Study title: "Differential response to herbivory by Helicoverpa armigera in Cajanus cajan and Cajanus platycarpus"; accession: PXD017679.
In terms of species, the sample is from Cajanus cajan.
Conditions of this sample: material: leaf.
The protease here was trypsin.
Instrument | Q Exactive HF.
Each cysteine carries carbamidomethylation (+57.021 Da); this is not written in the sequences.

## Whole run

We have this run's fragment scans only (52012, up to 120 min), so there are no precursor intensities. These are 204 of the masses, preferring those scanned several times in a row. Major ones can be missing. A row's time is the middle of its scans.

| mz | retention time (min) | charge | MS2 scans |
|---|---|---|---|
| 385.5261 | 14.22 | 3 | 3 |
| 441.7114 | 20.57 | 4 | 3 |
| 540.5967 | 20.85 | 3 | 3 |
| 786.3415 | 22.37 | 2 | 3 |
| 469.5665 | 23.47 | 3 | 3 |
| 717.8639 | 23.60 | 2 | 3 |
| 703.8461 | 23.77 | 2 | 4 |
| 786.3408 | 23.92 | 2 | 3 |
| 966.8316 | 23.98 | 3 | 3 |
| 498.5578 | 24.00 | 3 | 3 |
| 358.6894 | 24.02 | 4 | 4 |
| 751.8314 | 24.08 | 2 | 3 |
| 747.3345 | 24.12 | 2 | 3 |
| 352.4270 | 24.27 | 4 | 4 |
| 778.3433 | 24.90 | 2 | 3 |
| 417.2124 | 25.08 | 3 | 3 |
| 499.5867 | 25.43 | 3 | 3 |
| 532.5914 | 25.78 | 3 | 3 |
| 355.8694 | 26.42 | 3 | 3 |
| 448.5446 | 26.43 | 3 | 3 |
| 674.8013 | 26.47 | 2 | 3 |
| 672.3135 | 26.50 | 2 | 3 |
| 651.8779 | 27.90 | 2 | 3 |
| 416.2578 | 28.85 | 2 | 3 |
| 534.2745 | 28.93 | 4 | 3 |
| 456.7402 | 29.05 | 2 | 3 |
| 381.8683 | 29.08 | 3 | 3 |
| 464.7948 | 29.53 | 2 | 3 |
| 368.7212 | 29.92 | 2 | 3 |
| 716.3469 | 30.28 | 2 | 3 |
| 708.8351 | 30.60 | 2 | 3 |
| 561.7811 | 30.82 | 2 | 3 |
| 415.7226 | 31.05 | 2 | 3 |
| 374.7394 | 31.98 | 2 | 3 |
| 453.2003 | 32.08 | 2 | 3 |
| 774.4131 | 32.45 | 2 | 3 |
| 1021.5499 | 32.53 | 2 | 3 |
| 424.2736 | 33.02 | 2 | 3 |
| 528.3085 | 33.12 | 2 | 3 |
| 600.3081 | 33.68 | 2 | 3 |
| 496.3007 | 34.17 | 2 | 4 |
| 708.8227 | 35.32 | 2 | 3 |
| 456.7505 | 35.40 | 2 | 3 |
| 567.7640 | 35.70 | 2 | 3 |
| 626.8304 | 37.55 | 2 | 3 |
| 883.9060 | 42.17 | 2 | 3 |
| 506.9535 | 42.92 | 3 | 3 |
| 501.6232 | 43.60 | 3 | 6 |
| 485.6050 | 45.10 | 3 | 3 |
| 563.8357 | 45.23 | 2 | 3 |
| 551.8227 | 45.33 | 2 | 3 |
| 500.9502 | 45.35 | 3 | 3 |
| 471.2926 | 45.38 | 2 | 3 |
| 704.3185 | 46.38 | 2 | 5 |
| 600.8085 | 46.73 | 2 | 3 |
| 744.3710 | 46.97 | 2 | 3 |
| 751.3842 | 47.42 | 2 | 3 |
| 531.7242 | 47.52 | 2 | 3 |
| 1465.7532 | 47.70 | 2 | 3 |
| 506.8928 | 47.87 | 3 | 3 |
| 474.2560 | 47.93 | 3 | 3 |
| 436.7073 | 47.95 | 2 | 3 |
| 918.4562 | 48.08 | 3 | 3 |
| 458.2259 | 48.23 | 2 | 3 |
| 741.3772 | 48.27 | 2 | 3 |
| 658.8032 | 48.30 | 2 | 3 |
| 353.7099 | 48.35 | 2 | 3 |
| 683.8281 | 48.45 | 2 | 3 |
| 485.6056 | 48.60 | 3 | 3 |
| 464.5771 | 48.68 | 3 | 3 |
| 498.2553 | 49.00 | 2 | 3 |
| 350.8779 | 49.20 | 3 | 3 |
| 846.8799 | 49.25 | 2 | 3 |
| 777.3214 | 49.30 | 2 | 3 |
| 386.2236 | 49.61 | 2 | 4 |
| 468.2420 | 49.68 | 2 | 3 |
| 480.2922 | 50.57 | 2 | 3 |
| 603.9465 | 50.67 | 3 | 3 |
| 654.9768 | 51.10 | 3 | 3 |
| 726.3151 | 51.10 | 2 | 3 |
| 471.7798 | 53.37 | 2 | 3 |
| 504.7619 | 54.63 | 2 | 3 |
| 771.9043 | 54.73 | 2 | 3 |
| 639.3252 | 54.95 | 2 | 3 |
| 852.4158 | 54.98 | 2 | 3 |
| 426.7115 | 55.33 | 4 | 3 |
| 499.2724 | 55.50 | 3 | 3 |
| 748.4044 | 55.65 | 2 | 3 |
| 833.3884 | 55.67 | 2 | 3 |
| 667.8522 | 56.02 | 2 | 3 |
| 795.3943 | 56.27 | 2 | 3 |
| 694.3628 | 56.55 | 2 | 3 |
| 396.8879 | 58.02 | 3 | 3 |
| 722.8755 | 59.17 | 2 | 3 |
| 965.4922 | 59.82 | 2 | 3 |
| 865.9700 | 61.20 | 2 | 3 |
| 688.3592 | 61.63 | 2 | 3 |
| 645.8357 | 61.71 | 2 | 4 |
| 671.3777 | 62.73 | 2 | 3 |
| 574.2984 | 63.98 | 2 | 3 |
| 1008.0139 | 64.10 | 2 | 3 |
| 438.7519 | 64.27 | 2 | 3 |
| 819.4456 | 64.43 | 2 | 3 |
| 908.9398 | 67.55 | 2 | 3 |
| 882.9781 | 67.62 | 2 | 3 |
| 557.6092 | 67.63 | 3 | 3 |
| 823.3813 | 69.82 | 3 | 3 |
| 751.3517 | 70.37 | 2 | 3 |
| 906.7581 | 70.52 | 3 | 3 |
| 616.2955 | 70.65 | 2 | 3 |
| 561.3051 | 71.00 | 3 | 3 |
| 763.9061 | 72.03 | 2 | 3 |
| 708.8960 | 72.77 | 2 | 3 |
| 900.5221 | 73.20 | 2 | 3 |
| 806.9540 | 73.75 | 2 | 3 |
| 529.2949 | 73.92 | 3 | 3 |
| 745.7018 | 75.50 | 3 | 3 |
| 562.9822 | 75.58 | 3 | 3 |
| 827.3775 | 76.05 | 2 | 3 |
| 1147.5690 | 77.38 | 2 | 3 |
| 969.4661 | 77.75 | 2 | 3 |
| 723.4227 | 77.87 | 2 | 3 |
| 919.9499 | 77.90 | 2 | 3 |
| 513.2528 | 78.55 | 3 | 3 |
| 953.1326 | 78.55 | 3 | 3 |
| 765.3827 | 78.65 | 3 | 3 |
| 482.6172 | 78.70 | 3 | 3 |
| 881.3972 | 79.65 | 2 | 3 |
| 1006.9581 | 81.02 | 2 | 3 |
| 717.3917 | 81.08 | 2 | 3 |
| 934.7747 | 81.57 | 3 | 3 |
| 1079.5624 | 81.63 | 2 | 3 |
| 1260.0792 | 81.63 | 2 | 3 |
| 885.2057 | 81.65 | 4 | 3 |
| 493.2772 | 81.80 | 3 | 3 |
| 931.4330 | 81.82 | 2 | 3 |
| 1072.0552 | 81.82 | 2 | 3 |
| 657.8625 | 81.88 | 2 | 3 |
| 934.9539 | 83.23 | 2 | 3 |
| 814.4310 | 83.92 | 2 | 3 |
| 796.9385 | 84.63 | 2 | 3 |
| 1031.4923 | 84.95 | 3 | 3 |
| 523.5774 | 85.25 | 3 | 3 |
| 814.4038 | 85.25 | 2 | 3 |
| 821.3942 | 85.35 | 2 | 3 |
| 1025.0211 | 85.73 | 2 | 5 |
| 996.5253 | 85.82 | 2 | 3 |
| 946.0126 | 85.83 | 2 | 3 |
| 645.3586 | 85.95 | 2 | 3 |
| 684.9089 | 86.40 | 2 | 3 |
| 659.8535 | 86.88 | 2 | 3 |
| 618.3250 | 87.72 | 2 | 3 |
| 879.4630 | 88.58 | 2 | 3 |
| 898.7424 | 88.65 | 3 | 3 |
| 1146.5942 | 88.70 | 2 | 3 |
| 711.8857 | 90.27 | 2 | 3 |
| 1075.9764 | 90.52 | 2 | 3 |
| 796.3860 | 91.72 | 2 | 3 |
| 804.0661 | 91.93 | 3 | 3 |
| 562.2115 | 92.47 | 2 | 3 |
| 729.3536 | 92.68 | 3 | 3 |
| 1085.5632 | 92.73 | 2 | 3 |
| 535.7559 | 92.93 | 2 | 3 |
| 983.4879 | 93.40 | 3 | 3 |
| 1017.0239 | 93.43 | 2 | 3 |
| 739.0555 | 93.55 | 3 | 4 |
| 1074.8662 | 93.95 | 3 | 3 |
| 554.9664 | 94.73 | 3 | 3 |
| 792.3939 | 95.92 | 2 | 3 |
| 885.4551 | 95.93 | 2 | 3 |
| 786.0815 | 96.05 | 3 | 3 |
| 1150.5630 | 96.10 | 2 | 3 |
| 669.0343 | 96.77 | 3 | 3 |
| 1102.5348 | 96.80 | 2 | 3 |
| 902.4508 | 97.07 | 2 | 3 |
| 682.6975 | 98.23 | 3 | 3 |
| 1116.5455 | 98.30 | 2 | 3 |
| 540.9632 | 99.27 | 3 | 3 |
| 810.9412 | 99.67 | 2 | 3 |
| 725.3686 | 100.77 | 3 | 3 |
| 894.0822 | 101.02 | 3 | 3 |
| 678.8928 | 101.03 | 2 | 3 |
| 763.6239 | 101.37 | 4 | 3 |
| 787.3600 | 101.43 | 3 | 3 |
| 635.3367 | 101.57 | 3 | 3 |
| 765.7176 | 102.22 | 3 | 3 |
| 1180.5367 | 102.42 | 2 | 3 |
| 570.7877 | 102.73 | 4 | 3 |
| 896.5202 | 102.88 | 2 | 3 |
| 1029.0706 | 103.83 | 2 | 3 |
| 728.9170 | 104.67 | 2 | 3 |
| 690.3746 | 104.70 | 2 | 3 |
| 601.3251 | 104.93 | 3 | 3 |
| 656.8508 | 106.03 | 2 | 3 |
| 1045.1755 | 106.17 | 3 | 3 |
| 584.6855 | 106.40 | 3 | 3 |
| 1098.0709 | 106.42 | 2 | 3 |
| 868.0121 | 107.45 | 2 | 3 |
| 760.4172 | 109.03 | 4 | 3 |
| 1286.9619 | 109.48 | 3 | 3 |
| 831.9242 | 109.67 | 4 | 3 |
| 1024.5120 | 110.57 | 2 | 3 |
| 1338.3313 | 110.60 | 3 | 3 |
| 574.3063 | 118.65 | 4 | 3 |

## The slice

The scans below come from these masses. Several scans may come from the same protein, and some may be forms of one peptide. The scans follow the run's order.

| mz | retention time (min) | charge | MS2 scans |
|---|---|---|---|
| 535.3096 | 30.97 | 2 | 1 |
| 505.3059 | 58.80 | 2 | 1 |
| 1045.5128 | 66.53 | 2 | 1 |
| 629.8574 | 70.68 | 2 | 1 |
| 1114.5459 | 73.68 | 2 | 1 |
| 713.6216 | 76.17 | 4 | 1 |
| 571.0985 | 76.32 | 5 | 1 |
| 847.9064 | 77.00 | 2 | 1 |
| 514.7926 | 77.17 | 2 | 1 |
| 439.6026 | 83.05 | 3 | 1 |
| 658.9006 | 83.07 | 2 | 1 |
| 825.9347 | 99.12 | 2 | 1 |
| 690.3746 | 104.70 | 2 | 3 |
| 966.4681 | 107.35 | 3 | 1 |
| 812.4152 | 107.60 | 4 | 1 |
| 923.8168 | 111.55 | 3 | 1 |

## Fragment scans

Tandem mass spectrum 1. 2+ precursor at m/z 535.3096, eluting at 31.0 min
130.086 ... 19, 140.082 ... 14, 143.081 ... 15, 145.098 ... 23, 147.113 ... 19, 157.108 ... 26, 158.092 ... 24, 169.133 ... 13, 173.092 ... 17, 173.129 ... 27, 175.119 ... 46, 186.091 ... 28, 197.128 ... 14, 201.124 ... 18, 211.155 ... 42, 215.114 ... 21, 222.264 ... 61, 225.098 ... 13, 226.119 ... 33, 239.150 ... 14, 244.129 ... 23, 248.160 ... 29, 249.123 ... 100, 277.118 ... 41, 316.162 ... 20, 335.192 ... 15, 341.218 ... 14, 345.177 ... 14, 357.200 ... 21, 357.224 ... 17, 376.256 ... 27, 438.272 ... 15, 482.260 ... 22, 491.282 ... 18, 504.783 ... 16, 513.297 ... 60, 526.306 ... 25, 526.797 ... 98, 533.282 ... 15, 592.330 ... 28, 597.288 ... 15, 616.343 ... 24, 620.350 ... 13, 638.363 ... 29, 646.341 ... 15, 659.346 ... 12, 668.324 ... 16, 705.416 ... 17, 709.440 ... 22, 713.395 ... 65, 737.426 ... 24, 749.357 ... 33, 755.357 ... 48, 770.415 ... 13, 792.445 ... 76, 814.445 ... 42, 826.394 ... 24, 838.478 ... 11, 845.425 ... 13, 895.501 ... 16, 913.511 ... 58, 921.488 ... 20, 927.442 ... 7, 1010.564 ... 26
Peptide matches: {"RVTPPSVTGR": "99%"}
Protein: Pyrophosphate--fructose 6-phosphate 1-phosphotransferase subunit beta (PFP-BETA, A0A151SU15)
Labelled peaks:
m/z 157.108: y1-H2O
m/z 158.092: y1-NH3
m/z 175.119: y1
m/z 215.114: y2-NH3
m/z 239.150: b2-NH3
m/z 316.162: y3-NH3
m/z 345.177: int SVTG
m/z 357.200: y7^2+
m/z 357.224: b3
m/z 482.260: int PPSVT
m/z 526.306: precursor-H2O^2+
m/z 526.797: precursor-NH3^2+
m/z 616.343: y6
m/z 620.350: b6-H2O
m/z 638.363: b6
m/z 709.440: a7
m/z 713.395: y7
m/z 737.426: b7
m/z 814.445: y8
m/z 838.478: b8
m/z 895.501: b9
m/z 913.511: y9

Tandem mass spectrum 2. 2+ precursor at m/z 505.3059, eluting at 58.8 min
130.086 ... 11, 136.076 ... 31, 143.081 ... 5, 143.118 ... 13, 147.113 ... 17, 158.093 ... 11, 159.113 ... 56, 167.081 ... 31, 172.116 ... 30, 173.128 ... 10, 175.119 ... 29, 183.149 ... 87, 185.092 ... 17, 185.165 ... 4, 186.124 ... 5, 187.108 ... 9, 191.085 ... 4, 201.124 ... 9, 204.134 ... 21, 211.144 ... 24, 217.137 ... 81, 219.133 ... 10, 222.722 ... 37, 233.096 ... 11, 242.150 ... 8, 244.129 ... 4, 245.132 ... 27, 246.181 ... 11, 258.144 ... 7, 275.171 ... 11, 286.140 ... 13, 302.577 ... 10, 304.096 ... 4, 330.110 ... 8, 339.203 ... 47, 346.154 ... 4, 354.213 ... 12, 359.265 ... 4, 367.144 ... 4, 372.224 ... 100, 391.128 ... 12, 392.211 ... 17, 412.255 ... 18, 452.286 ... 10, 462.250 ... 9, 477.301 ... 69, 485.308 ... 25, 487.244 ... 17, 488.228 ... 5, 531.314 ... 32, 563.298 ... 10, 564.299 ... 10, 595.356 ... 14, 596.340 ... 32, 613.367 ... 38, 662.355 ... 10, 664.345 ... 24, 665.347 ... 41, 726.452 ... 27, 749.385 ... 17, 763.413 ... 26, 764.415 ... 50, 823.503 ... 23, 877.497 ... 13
Peptide matches: {"SVPIQLPAGK": "99%"}
Protein: Vegetative incompatibility protein HET-E-1 (KK1_010525, A0A151TW60)
Labelled peaks:
m/z 130.086: y1-NH3
m/z 147.113: y1
m/z 159.113: a2
m/z 186.124: y2-H2O
m/z 187.108: b2
m/z 204.134: y2
m/z 258.144: y3-NH3
m/z 275.171: y3
m/z 339.203: int PIQ
m/z 354.213: y4-H2O
m/z 372.224: y4
m/z 412.255: y8^2+
m/z 452.286: int PIQL
m/z 485.308: y5
m/z 596.340: y6-NH3
m/z 613.367: y6
m/z 726.452: y7
m/z 823.503: y8
Apparently also in the isolation window: MLVTTVGMR, 2+, precursor 504.27. Ions: y1 175.119, b2 245.132, y4 462.250, y5 563.298, y6 664.345, y7 763.413

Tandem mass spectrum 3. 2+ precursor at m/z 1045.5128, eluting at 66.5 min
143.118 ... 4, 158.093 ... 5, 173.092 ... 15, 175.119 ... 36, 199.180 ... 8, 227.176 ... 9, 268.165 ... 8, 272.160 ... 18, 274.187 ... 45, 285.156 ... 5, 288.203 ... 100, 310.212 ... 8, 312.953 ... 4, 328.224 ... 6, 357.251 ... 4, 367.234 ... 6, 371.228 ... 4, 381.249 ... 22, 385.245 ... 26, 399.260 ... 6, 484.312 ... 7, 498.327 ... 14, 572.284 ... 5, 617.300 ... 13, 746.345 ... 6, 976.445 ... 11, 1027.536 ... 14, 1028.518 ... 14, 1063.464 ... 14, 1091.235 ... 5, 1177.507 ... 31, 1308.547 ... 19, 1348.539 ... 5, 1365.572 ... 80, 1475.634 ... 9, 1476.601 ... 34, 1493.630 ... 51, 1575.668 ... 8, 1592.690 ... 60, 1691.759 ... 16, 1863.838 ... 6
Peptide matches: {"ILTAVVQGMNSTEENNDVR": "99%"}
Protein: Importin subunit beta-1 (KK1_036272, A0A151RIR9)
Labelled peaks:
m/z 158.093: y1-NH3
m/z 173.092: int TA
m/z 175.119: y1
m/z 199.180: a2
m/z 227.176: b2
m/z 272.160: int TAV
m/z 274.187: y2
m/z 285.156: int VQG
m/z 310.212: b3-H2O
m/z 328.224: b3
m/z 371.228: int TAVV
m/z 381.249: b4-H2O
m/z 385.245: int LTAV
m/z 399.260: b4
m/z 498.327: b5
m/z 617.300: y5
m/z 746.345: y6
m/z 1063.464: y9
m/z 1177.507: y10
m/z 1308.547: y11
m/z 1348.539: y12-NH3
m/z 1365.572: y12
m/z 1476.601: y13-NH3
m/z 1493.630: y13
m/z 1575.668: y14-NH3
m/z 1592.690: y14
m/z 1691.759: y15
m/z 1863.838: y17

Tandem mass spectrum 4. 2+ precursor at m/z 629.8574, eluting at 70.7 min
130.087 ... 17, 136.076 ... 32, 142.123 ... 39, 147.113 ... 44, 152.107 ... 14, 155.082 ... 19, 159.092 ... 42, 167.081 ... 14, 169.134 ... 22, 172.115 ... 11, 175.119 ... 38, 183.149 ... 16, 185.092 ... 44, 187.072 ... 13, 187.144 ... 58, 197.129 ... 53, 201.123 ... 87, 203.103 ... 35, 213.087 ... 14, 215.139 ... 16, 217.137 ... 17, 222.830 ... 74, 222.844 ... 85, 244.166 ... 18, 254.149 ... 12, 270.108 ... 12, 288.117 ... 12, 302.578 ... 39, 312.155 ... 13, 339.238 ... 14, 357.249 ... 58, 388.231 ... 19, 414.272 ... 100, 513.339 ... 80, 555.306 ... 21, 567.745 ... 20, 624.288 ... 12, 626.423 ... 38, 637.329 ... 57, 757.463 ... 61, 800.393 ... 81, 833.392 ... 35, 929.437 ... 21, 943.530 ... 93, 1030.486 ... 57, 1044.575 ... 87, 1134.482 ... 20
Peptide matches: {"LTTGEMIVGPIK": "99%"}
Protein: Pleiotropic drug resistance protein 3 (KK1_004007, A0A151SSF9)
Labelled peaks:
m/z 130.087: y1-NH3
m/z 147.113: y1
m/z 187.144: a2
m/z 197.129: b2-H2O
m/z 215.139: b2
m/z 254.149: int VGP
m/z 270.108: int TGE-H2O
m/z 288.117: int TGE
m/z 339.238: y3-H2O
m/z 357.249: y3
m/z 414.272: y4
m/z 513.339: y5
m/z 626.423: y6
m/z 757.463: y7
m/z 943.530: y9
m/z 1044.575: y10

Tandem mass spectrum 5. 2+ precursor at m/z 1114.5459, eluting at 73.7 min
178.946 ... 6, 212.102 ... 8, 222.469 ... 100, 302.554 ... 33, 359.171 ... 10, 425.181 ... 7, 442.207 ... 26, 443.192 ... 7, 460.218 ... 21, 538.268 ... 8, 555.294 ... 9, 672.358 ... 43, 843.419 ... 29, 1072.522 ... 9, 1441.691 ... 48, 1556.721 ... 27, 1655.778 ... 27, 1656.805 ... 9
Peptide matches: {"NPFTIVDGPQSSAAGNPDEIAK": "90%"}
Protein: Pyrophosphate--fructose 6-phosphate 1-phosphotransferase subunit beta (PFP-BETA, A0A151SU15)
Labelled peaks:
m/z 212.102: b2
m/z 359.171: b3
m/z 442.207: b4-H2O
m/z 443.192: b4-NH3
m/z 460.218: b4
m/z 555.294: b5-H2O
m/z 672.358: b6
m/z 843.419: y8
m/z 1072.522: y11
m/z 1441.691: y15
m/z 1556.721: b16
m/z 1655.778: y17

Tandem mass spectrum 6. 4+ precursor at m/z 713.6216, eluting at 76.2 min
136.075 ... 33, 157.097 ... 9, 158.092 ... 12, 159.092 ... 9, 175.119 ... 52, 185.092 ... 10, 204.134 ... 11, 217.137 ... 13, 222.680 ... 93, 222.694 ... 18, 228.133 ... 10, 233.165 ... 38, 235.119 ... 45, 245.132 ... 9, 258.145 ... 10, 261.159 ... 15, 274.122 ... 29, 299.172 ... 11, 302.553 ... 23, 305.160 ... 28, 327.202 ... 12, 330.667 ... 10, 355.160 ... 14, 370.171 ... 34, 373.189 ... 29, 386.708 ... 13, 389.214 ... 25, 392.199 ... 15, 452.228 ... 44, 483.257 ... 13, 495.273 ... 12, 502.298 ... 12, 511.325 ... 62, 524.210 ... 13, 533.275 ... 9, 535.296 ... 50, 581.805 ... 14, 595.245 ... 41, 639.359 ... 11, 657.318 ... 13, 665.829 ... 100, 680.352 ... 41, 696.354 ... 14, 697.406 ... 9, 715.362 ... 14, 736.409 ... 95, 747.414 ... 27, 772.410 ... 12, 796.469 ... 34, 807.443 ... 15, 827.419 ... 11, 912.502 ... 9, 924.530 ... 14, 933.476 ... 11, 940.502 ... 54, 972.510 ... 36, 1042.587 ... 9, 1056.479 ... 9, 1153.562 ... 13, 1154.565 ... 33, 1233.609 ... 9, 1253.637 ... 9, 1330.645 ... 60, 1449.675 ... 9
Peptide matches: {"LFPHLFGQPSANLVPSDSHAPHINQK": "90%"}
Protein: Pyrophosphate--fructose 6-phosphate 1-phosphotransferase subunit beta (PFP-BETA, A0A151SU15)
Labelled peaks:
m/z 233.165: a2
m/z 258.145: y2-NH3
m/z 261.159: b2
m/z 299.172: int ANL
m/z 327.202: int NLV
m/z 370.171: int GQPS
m/z 389.214: y3
m/z 483.257: int PSANL
m/z 495.273: b4
m/z 502.298: y4
m/z 524.210: int PSDSH
m/z 595.245: int PSDSHA
m/z 639.359: y5
m/z 657.318: y12-NH3^2+
m/z 665.829: y12^2+
m/z 680.352: int PHLFGQ
m/z 715.362: y13^2+
m/z 736.409: y6
m/z 807.443: y7
m/z 912.502: a8
m/z 940.502: b8
m/z 1330.645: y12

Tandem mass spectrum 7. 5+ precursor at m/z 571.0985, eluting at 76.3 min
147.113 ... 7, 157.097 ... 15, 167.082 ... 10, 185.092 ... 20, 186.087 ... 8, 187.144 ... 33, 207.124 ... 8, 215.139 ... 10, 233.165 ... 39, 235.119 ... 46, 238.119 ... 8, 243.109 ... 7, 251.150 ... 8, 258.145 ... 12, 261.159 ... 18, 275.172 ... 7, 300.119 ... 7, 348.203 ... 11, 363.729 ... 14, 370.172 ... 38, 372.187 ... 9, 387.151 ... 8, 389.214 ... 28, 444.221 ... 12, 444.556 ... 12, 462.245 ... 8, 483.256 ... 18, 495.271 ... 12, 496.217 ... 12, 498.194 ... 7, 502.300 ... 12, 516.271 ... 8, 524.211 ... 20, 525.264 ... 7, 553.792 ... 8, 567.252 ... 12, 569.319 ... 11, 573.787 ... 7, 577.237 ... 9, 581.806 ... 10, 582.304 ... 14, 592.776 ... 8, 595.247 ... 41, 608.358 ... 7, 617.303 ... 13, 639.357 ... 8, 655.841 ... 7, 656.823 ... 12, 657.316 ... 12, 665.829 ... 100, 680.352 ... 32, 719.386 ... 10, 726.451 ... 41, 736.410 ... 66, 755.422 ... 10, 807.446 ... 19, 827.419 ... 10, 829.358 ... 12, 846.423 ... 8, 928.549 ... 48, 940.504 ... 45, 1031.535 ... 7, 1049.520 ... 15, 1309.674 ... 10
Same neutral mass as scan 6, at another charge and at about the same time. The peaks in common include scan 6's b4, b8, y3, y4, y5, y6, y7 and y12^2+.
Peptide matches: {"LFPHLFGQPSANLVPSDSHAPHINQK": "99%"}
Protein: Pyrophosphate--fructose 6-phosphate 1-phosphotransferase subunit beta (PFP-BETA, A0A151SU15)
Labelled peaks:
m/z 147.113: y1
m/z 157.097: int PS-CO
m/z 167.082: int PS-H2O
m/z 185.092: int PS
m/z 186.087: int GQ
m/z 207.124: int PH-CO
m/z 233.165: a2
m/z 235.119: int PH
m/z 243.109: int NQ
m/z 251.150: int HL
m/z 258.145: y2-NH3
m/z 261.159: b2
m/z 275.172: y2
m/z 300.119: int PSD
m/z 348.203: int PHL
m/z 370.172: int GQPS
m/z 372.187: y3-NH3
m/z 387.151: int PSDS
m/z 389.214: y3
m/z 444.221: y12^3+
m/z 444.556: y12^3+ iso1
m/z 462.245: b8-NH3^2+
m/z 483.256: int PSANL
m/z 495.271: b4
m/z 502.300: y4
m/z 516.271: y9^2+
m/z 524.211: int PSDSH
m/z 553.792: b10-H2O^2+
m/z 573.787: y10^2+
m/z 595.247: int PSDSHA
m/z 608.358: b5
m/z 617.303: y11^2+
m/z 639.357: y5
m/z 656.823: y12-H2O^2+
m/z 657.316: y12-NH3^2+
m/z 665.829: y12^2+
m/z 680.352: int PHLFGQ
m/z 719.386: y6-NH3
m/z 736.410: y6
m/z 755.422: b6
m/z 807.446: y7
m/z 940.504: b8
m/z 1031.535: y9
m/z 1049.520: b20-H2O^2+
m/z 1309.674: b12

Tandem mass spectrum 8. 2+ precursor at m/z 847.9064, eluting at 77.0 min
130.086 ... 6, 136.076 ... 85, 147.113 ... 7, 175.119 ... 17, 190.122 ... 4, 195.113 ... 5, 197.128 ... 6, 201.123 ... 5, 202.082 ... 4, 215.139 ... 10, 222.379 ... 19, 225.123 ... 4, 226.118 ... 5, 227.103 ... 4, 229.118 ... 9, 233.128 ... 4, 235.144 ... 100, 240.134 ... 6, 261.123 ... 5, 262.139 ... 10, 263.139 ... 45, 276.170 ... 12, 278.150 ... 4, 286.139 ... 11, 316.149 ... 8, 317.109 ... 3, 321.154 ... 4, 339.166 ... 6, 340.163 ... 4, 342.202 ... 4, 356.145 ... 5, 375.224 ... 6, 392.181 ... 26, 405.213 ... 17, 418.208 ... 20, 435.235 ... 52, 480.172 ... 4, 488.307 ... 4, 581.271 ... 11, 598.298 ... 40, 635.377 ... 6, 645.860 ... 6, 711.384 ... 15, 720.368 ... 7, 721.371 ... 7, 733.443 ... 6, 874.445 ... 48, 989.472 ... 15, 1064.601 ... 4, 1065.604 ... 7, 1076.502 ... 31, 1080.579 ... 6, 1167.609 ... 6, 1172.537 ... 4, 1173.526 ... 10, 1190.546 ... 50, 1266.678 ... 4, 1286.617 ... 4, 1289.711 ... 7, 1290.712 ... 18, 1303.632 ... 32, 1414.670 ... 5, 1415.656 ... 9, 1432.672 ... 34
Peptide matches: {"YVELNSDYIYPYR": "99%"}
Protein: Pyrophosphate--fructose 6-phosphate 1-phosphotransferase subunit beta (PFP-BETA, A0A151SU15)
Labelled peaks:
m/z 136.076: immonium Y
m/z 175.119: y1
m/z 201.123: int VE-CO
m/z 202.082: int NS
m/z 229.118: int VE
m/z 233.128: int YP-CO
m/z 235.144: a2
m/z 261.123: int YP
m/z 263.139: b2
m/z 317.109: int NSD
m/z 321.154: y2-NH3
m/z 342.202: int VEL
m/z 392.181: b3
m/z 418.208: y3-NH3
m/z 435.235: y3
m/z 480.172: int NSDY
m/z 581.271: y4-NH3
m/z 598.298: y4
m/z 711.384: y5
m/z 874.445: y6
m/z 989.472: y7
m/z 1076.502: y8
m/z 1172.537: y9-H2O
m/z 1173.526: y9-NH3
m/z 1190.546: y9
m/z 1303.632: y10
m/z 1414.670: y11-H2O
m/z 1415.656: y11-NH3
m/z 1432.672: y11
Apparently also in the isolation window: FKEPQNTTLFILDK, 2+, precursor 847.46. Ions: y1 147.113, y2 262.139, b2 276.170, y3 375.224, b3 405.213, y4 488.307, y5 635.377, y9 1064.601, y11 1289.711

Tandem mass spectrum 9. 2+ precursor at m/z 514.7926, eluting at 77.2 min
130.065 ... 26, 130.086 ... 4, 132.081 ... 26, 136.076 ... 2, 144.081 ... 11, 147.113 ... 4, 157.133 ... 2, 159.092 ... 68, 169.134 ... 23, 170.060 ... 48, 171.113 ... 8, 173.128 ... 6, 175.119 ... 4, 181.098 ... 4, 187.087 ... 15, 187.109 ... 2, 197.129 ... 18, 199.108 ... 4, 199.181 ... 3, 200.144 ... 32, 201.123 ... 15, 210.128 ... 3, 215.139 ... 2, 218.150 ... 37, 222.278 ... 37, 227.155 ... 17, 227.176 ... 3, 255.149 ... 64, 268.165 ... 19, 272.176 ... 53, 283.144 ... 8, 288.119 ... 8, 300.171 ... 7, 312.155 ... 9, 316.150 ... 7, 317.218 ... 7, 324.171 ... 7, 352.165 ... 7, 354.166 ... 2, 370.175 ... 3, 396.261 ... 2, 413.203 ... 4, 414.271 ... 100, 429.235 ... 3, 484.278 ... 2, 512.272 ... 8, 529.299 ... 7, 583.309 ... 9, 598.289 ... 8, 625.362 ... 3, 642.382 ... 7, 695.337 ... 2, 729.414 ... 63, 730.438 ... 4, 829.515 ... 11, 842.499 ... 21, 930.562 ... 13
Peptide matches: {"WLSLDPVAK": "99%"}
Protein: a variant or close relative of Importin subunit beta-1 (KK1_036272, A0A151RIR9)
Labelled peaks:
m/z 130.086: y1-NH3
m/z 147.113: y1
m/z 159.092: immonium W
m/z 169.134: int PV-CO
m/z 171.113: int VA
m/z 197.129: int PV
m/z 201.123: y2-NH3
m/z 218.150: y2
m/z 268.165: int PVA
m/z 272.176: a2
m/z 300.171: b2
m/z 312.155: int DPV
m/z 316.150: int SLD
m/z 317.218: y3
m/z 396.261: y4-H2O
m/z 413.203: int SLDP
m/z 414.271: y4
m/z 429.235: int LSLD
m/z 512.272: y5-NH3
m/z 529.299: y5
m/z 625.362: y6-NH3
m/z 642.382: y6
m/z 729.414: y7
m/z 842.499: y8

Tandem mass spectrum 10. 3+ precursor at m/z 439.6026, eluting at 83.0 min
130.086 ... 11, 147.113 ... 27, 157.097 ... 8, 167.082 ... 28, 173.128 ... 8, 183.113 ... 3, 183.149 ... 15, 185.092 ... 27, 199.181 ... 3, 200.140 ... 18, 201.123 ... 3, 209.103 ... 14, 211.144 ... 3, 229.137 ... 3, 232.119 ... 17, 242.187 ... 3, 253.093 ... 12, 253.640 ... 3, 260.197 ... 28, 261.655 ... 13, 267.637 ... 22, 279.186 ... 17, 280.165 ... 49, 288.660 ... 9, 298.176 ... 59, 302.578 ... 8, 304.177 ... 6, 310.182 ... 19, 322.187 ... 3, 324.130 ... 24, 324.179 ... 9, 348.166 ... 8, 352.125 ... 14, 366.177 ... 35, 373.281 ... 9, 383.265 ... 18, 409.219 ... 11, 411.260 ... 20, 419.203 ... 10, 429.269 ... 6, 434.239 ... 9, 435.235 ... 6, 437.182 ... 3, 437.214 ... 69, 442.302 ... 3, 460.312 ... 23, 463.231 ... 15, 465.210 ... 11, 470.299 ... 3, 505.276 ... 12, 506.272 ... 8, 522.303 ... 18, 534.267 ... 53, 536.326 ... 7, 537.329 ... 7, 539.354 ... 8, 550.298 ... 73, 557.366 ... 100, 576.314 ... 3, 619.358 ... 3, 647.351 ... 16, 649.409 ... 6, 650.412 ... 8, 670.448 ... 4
Peptide matches: {"IDHALPLPSLLK": "99%"}
Protein: Pyrophosphate--fructose 6-phosphate 1-phosphotransferase subunit beta (PFP-BETA, A0A151SU15)
Labelled peaks:
m/z 130.086: y1-NH3
m/z 147.113: y1
m/z 157.097: int PS-CO
m/z 167.082: int PS-H2O
m/z 183.149: int LP-CO
m/z 185.092: int PS
m/z 201.123: a2
m/z 209.103: int HA
m/z 211.144: int LP
m/z 242.187: y2-H2O
m/z 253.093: int DH
m/z 260.197: y2
m/z 279.186: y5^2+
m/z 280.165: int LPS-H2O
m/z 298.176: int LPS
m/z 322.187: int HAL
m/z 324.130: int DHA
m/z 324.179: b6^2+
m/z 348.166: b3-H2O
m/z 366.177: b3
m/z 373.281: y3
m/z 409.219: a4
m/z 411.260: int LPSL
m/z 419.203: b4-H2O
m/z 437.214: b4
m/z 442.302: y4-H2O
m/z 460.312: y4
m/z 522.303: a5
m/z 539.354: y5-H2O
m/z 550.298: b5
m/z 557.366: y5
m/z 619.358: a6
m/z 647.351: b6
m/z 670.448: y6

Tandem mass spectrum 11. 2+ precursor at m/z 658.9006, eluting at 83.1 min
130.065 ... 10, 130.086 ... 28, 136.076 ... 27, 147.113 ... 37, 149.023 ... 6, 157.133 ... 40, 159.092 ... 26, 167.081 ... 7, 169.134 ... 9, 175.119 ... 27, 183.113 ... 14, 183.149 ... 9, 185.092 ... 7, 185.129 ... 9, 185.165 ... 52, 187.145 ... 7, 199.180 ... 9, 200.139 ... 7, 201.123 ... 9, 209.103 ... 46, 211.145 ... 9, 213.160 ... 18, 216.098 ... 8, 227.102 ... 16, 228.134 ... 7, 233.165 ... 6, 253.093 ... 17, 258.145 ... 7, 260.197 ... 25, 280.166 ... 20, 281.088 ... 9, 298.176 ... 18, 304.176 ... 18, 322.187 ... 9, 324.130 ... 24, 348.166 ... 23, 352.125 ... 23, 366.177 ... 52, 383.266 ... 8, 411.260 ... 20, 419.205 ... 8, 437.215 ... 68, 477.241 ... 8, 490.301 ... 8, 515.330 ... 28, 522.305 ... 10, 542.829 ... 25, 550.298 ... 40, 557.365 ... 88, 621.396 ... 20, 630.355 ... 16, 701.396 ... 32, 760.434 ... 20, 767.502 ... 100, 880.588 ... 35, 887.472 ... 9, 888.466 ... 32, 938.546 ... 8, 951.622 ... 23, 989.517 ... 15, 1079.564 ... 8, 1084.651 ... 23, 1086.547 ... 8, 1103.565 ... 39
Same neutral mass as scan 10, in a different charge state and at about the same time. The peaks in common include scan 10's b3, b4, b5, y1, y2 and y5.
Peptide matches: {"IDHALPLPSLLK": "99%"}
Protein: Pyrophosphate--fructose 6-phosphate 1-phosphotransferase subunit beta (PFP-BETA, A0A151SU15)
Labelled peaks:
m/z 130.086: y1-NH3
m/z 147.113: y1
m/z 201.123: a2
m/z 260.197: y2
m/z 280.166: int LPS-H2O
m/z 298.176: int LPS
m/z 322.187: int HAL
m/z 324.130: int DHA
m/z 348.166: b3-H2O
m/z 366.177: b3
m/z 411.260: int LPSL
m/z 419.205: b4-H2O
m/z 437.215: b4
m/z 522.305: a5
m/z 550.298: b5
m/z 557.365: y5
m/z 621.396: int PLPSLL
m/z 760.434: b7
m/z 767.502: y7
m/z 880.588: y8
m/z 951.622: y9
Apparently also in the isolation window: VINTWADIINR, 2+, precursor 657.86. Ions: y1 175.119, b2 213.160, y4 515.330, y5 630.355, y6 701.396, y7 887.472

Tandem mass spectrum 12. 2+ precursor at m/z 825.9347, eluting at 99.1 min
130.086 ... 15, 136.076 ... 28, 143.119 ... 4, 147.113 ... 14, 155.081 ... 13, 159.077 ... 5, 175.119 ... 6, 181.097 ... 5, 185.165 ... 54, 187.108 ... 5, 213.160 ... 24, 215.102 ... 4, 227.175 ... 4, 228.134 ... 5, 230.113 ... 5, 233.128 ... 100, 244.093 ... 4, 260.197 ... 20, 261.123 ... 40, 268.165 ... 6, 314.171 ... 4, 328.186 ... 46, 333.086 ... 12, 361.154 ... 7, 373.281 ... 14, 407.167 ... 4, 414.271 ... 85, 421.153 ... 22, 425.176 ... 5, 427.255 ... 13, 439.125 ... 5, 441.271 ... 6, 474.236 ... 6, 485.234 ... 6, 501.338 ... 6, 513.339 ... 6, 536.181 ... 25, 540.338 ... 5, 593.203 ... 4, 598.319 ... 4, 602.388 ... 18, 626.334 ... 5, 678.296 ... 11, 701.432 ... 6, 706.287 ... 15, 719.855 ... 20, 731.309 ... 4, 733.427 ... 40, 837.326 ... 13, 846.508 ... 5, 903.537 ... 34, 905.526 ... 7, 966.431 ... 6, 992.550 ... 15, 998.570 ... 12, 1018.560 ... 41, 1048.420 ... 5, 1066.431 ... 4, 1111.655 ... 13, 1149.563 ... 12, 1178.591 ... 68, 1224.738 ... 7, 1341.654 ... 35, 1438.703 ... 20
Peptide matches: {"VLPYCDGIMTQLLK": "99%"}
Protein: Importin subunit beta-1 (KK1_036272, A0A151RIR9)
Labelled peaks:
m/z 130.086: y1-NH3
m/z 136.076: immonium Y
m/z 147.113: y1
m/z 185.165: a2
m/z 213.160: b2
m/z 227.175: int LL
m/z 230.113: int TQ
m/z 233.128: int PY-CO
m/z 260.197: y2
m/z 261.123: int PY
m/z 333.086: int CDG
m/z 361.154: int MTQ
m/z 373.281: y3
m/z 421.153: int PYC
m/z 439.125: int YCD
m/z 474.236: int IMTQ
m/z 501.338: y4
m/z 536.181: int PYCD
m/z 593.203: int PYCDG
m/z 602.388: y5
m/z 706.287: int PYCDGI
m/z 719.855: y12^2+
m/z 733.427: y6
m/z 846.508: y7
m/z 903.537: y8
m/z 1018.560: y9
m/z 1178.591: y10
m/z 1341.654: y11
m/z 1438.703: y12
Apparently also in the isolation window: IVDVLLEQNIVPGIK, 2+, precursor 825.50. Ions: b3 328.186, y4 414.271, b4 427.255, y5 513.339, b5 540.338

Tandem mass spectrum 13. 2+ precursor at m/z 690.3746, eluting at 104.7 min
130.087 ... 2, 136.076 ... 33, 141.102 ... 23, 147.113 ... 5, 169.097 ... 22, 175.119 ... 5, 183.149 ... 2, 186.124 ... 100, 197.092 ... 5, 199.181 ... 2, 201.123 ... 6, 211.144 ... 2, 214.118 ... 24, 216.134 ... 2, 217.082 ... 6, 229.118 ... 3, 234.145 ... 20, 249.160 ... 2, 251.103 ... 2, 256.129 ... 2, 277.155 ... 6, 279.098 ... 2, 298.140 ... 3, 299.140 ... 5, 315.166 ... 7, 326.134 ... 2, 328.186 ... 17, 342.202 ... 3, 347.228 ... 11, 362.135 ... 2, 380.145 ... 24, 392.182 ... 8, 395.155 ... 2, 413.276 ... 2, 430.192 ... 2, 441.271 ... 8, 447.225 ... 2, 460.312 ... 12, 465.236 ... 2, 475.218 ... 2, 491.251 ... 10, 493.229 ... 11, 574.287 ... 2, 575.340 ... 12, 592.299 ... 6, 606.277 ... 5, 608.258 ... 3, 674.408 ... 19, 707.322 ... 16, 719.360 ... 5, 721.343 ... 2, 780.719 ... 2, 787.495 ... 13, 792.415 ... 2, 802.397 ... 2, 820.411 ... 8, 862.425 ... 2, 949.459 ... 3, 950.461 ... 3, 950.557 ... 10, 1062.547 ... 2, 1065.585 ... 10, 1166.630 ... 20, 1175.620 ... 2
Peptide matches: {"NVTDYIVDIISK": "99%"}
Protein: Pyrophosphate--fructose 6-phosphate 1-phosphotransferase subunit beta (PFP-BETA, A0A151SU15)
Labelled peaks:
m/z 130.087: y1-NH3
m/z 136.076: immonium Y
m/z 147.113: y1
m/z 186.124: a2
m/z 197.092: b2-NH3
m/z 201.123: int VT
m/z 214.118: b2
m/z 216.134: y2-H2O
m/z 217.082: int TD
m/z 229.118: int DI
m/z 234.145: y2
m/z 249.160: int YI-CO
m/z 251.103: int DY-CO
m/z 277.155: int YI
m/z 279.098: int DY
m/z 298.140: b3-NH3
m/z 315.166: b3
m/z 328.186: int IVD
m/z 342.202: int DII
m/z 347.228: y3
m/z 362.135: int TDY-H2O
m/z 380.145: int TDY
m/z 392.182: int DYI
m/z 430.192: b4
m/z 441.271: int IVDI
m/z 460.312: y4
m/z 491.251: int DYIV
m/z 493.229: int TDYI
m/z 575.340: y5
m/z 674.408: y6
m/z 787.495: y7
m/z 950.557: y8
m/z 1065.585: y9
m/z 1166.630: y10

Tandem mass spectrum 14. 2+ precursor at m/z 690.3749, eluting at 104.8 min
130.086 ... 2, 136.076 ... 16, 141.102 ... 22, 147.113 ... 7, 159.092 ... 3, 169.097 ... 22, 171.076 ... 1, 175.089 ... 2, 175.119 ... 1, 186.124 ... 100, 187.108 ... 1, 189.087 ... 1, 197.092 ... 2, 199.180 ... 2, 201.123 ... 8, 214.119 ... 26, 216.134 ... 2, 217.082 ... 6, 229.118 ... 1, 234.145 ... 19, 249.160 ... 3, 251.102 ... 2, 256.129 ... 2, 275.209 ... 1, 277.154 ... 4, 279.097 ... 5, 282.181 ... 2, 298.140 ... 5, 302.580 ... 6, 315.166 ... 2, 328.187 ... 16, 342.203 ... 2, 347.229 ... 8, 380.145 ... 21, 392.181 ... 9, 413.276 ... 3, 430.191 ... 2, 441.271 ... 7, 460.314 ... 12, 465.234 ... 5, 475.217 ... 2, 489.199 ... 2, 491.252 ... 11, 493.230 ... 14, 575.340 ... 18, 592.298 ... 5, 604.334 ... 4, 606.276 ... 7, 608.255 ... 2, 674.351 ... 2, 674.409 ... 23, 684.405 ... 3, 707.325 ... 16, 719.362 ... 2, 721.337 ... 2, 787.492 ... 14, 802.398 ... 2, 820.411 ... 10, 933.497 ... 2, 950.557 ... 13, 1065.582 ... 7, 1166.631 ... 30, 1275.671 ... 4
Same precursor as scan 13 and at about the same time. The peaks in common include scan 13's y3, y4, y5, y6, y7, y8, y9 and y10.
Peptide matches: {"NVTDYIVDIISK": "99%"}
Protein: Pyrophosphate--fructose 6-phosphate 1-phosphotransferase subunit beta (PFP-BETA, A0A151SU15)
Labelled peaks:
m/z 130.086: y1-NH3
m/z 136.076: immonium Y
m/z 147.113: y1
m/z 186.124: a2
m/z 189.087: int TD-CO
m/z 197.092: b2-NH3
m/z 201.123: int VT
m/z 214.119: b2
m/z 216.134: y2-H2O
m/z 217.082: int TD
m/z 229.118: int DI
m/z 234.145: y2
m/z 249.160: int YI-CO
m/z 251.102: int DY-CO
m/z 277.154: int YI
m/z 279.097: int DY
m/z 298.140: b3-NH3
m/z 315.166: b3
m/z 328.187: int IVD
m/z 342.203: int DII
m/z 347.229: y3
m/z 380.145: int TDY
m/z 392.181: int DYI
m/z 430.191: b4
m/z 441.271: int IVDI
m/z 460.314: y4
m/z 491.252: int DYIV
m/z 493.230: int TDYI
m/z 575.340: y5
m/z 674.409: y6
m/z 787.492: y7
m/z 950.557: y8
m/z 1065.582: y9
m/z 1166.631: y10

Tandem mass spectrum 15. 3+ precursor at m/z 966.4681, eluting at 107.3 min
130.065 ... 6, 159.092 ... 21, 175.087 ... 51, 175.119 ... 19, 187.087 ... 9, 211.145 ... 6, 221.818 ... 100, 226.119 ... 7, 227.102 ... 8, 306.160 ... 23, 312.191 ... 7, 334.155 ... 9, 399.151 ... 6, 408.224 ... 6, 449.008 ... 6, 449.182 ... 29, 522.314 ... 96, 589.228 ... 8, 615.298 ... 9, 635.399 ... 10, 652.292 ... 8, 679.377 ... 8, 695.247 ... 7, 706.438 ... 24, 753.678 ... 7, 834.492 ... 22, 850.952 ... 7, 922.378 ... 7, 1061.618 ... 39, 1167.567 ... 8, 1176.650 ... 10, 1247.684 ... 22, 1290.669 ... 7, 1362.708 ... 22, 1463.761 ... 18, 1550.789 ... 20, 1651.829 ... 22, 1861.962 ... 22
Peptide matches: {"FWDMDNINPLTSTDADGGLQALPHLR": "99%"}
Protein: Vegetative incompatibility protein HET-E-1 (KK1_010525, A0A151TW60)
Labelled peaks:
m/z 159.092: immonium W
m/z 175.119: y1
m/z 211.145: int PL
m/z 306.160: a2
m/z 312.191: int PLT
m/z 334.155: b2
m/z 449.182: b3
m/z 522.314: y4
m/z 615.298: int PLTSTD
m/z 635.399: y5
m/z 695.247: b5
m/z 706.438: y6
m/z 834.492: y7
m/z 922.378: b7
m/z 1061.618: y10
m/z 1176.650: y11
m/z 1247.684: y12
m/z 1362.708: y13
m/z 1463.761: y14
m/z 1550.789: y15
m/z 1651.829: y16
m/z 1861.962: y18

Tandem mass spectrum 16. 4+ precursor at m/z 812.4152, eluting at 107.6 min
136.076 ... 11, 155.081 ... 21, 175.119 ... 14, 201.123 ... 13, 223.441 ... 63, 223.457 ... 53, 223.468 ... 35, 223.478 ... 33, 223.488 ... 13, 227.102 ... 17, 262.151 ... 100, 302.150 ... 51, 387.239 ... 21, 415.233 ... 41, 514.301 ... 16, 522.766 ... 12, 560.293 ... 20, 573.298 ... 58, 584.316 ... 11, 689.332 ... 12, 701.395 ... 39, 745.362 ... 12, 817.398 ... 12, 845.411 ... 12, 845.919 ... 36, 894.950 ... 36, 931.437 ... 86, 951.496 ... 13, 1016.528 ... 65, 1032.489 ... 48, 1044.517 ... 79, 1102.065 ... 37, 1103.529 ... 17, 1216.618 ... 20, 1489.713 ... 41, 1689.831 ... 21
Peptide matches: {"RQFQEQNLPGFLVSLSGELASEDKPVDSR": "99%"}
Protein: a variant or close relative of Importin subunit beta-1 (KK1_036272, A0A151RIR9)
Labelled peaks:
m/z 155.081: int PG
m/z 175.119: y1
m/z 201.123: int SL
m/z 262.151: y2
m/z 302.150: int PGF
m/z 415.233: int LPGF
m/z 514.301: int PGFLV
m/z 522.766: b8^2+
m/z 560.293: b4
m/z 573.298: y5
m/z 689.332: b5
m/z 701.395: y6
m/z 745.362: y14^2+
m/z 817.398: b6
m/z 845.411: y16^2+
m/z 894.950: y17^2+
m/z 931.437: b7
m/z 951.496: b17^2+
m/z 1016.528: y19-NH3^2+
m/z 1032.489: y9
m/z 1044.517: b8
m/z 1102.065: y21^2+
m/z 1103.529: y10
m/z 1216.618: y11
m/z 1489.713: y14
m/z 1689.831: y16

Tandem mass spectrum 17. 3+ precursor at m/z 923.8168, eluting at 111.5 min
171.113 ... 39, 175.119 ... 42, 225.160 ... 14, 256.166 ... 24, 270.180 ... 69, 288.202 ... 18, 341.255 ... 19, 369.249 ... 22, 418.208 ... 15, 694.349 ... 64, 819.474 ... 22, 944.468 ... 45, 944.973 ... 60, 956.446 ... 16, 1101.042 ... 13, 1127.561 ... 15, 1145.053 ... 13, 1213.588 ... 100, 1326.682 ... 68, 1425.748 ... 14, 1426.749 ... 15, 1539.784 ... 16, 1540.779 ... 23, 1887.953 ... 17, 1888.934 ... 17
Peptide matches: {"IGVVLSGGQAPGGHNVISGIFDYLQDR": "99%"}
Protein: Pyrophosphate--fructose 6-phosphate 1-phosphotransferase subunit beta (PFP-BETA, A0A151SU15)
Labelled peaks:
m/z 171.113: b2
m/z 175.119: y1
m/z 256.166: int GVV
m/z 270.180: b3
m/z 341.255: a4
m/z 369.249: b4
m/z 418.208: y3
m/z 694.349: y5
m/z 944.468: y17^2+
m/z 944.973: y17^2+ iso1
m/z 956.446: y7
m/z 1101.042: y21^2+
m/z 1213.588: y10
m/z 1326.682: y11
m/z 1425.748: y12
m/z 1426.749: b16-NH3
m/z 1539.784: y13
m/z 1540.779: y13 iso1
m/z 1887.953: y17

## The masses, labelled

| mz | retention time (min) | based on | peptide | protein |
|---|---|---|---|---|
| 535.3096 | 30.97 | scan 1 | RVTPPSVTGR | PFP-BETA |
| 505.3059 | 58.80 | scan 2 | SVPIQLPAGK | Vegetative incompatibility protein HET-E-1 (A0A151TW60) |
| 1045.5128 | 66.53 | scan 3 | ILTAVVQGMNSTEENNDVR | Importin subunit beta-1 (A0A151RIR9) |
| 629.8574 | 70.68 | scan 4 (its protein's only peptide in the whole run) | LTTGEMIVGPIK | Pleiotropic drug resistance protein 3 (A0A151SSF9) (rests on one peptide) |
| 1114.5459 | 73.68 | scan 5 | NPFTIVDGPQSSAAGNPDEIAK | PFP-BETA |
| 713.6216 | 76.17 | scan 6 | LFPHLFGQPSANLVPSDSHAPHINQK | PFP-BETA |
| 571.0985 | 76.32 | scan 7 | LFPHLFGQPSANLVPSDSHAPHINQK | PFP-BETA |
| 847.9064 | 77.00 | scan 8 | YVELNSDYIYPYR | PFP-BETA |
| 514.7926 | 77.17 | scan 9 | WLSLDPVAK | a variant or close relative of Importin subunit beta-1 (A0A151RIR9) |
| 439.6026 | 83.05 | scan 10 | IDHALPLPSLLK | PFP-BETA |
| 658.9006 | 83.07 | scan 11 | IDHALPLPSLLK | PFP-BETA |
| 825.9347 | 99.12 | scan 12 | VLPYCDGIMTQLLK | Importin subunit beta-1 (A0A151RIR9) |
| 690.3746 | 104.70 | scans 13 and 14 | NVTDYIVDIISK | PFP-BETA |
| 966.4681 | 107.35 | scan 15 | FWDMDNINPLTSTDADGGLQALPHLR | Vegetative incompatibility protein HET-E-1 (A0A151TW60) |
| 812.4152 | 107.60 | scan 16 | RQFQEQNLPGFLVSLSGELASEDKPVDSR | a variant or close relative of Importin subunit beta-1 (A0A151RIR9) |
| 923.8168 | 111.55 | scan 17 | IGVVLSGGQAPGGHNVISGIFDYLQDR | PFP-BETA |

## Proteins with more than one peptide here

- Scans 1, 5, 6, 7, 8, 10, 11, 13, 14 and 17: 7 peptides of Pyrophosphate--fructose 6-phosphate 1-phosphotransferase subunit beta (PFP-BETA, A0A151SU15). These scans cover residues 15-24, 37-96, 99-125, 146-158 and 310-321 of its 568 residues.
- Scans 2 and 15: 2 peptides of Vegetative incompatibility protein HET-E-1 (KK1_010525, A0A151TW60). These scans cover residues 612-637 and 953-962 of its 1130 residues.
- Scans 3, 9, 12 and 16: 4 peptides of Importin subunit beta-1 (KK1_036272, A0A151RIR9) or of its close relatives.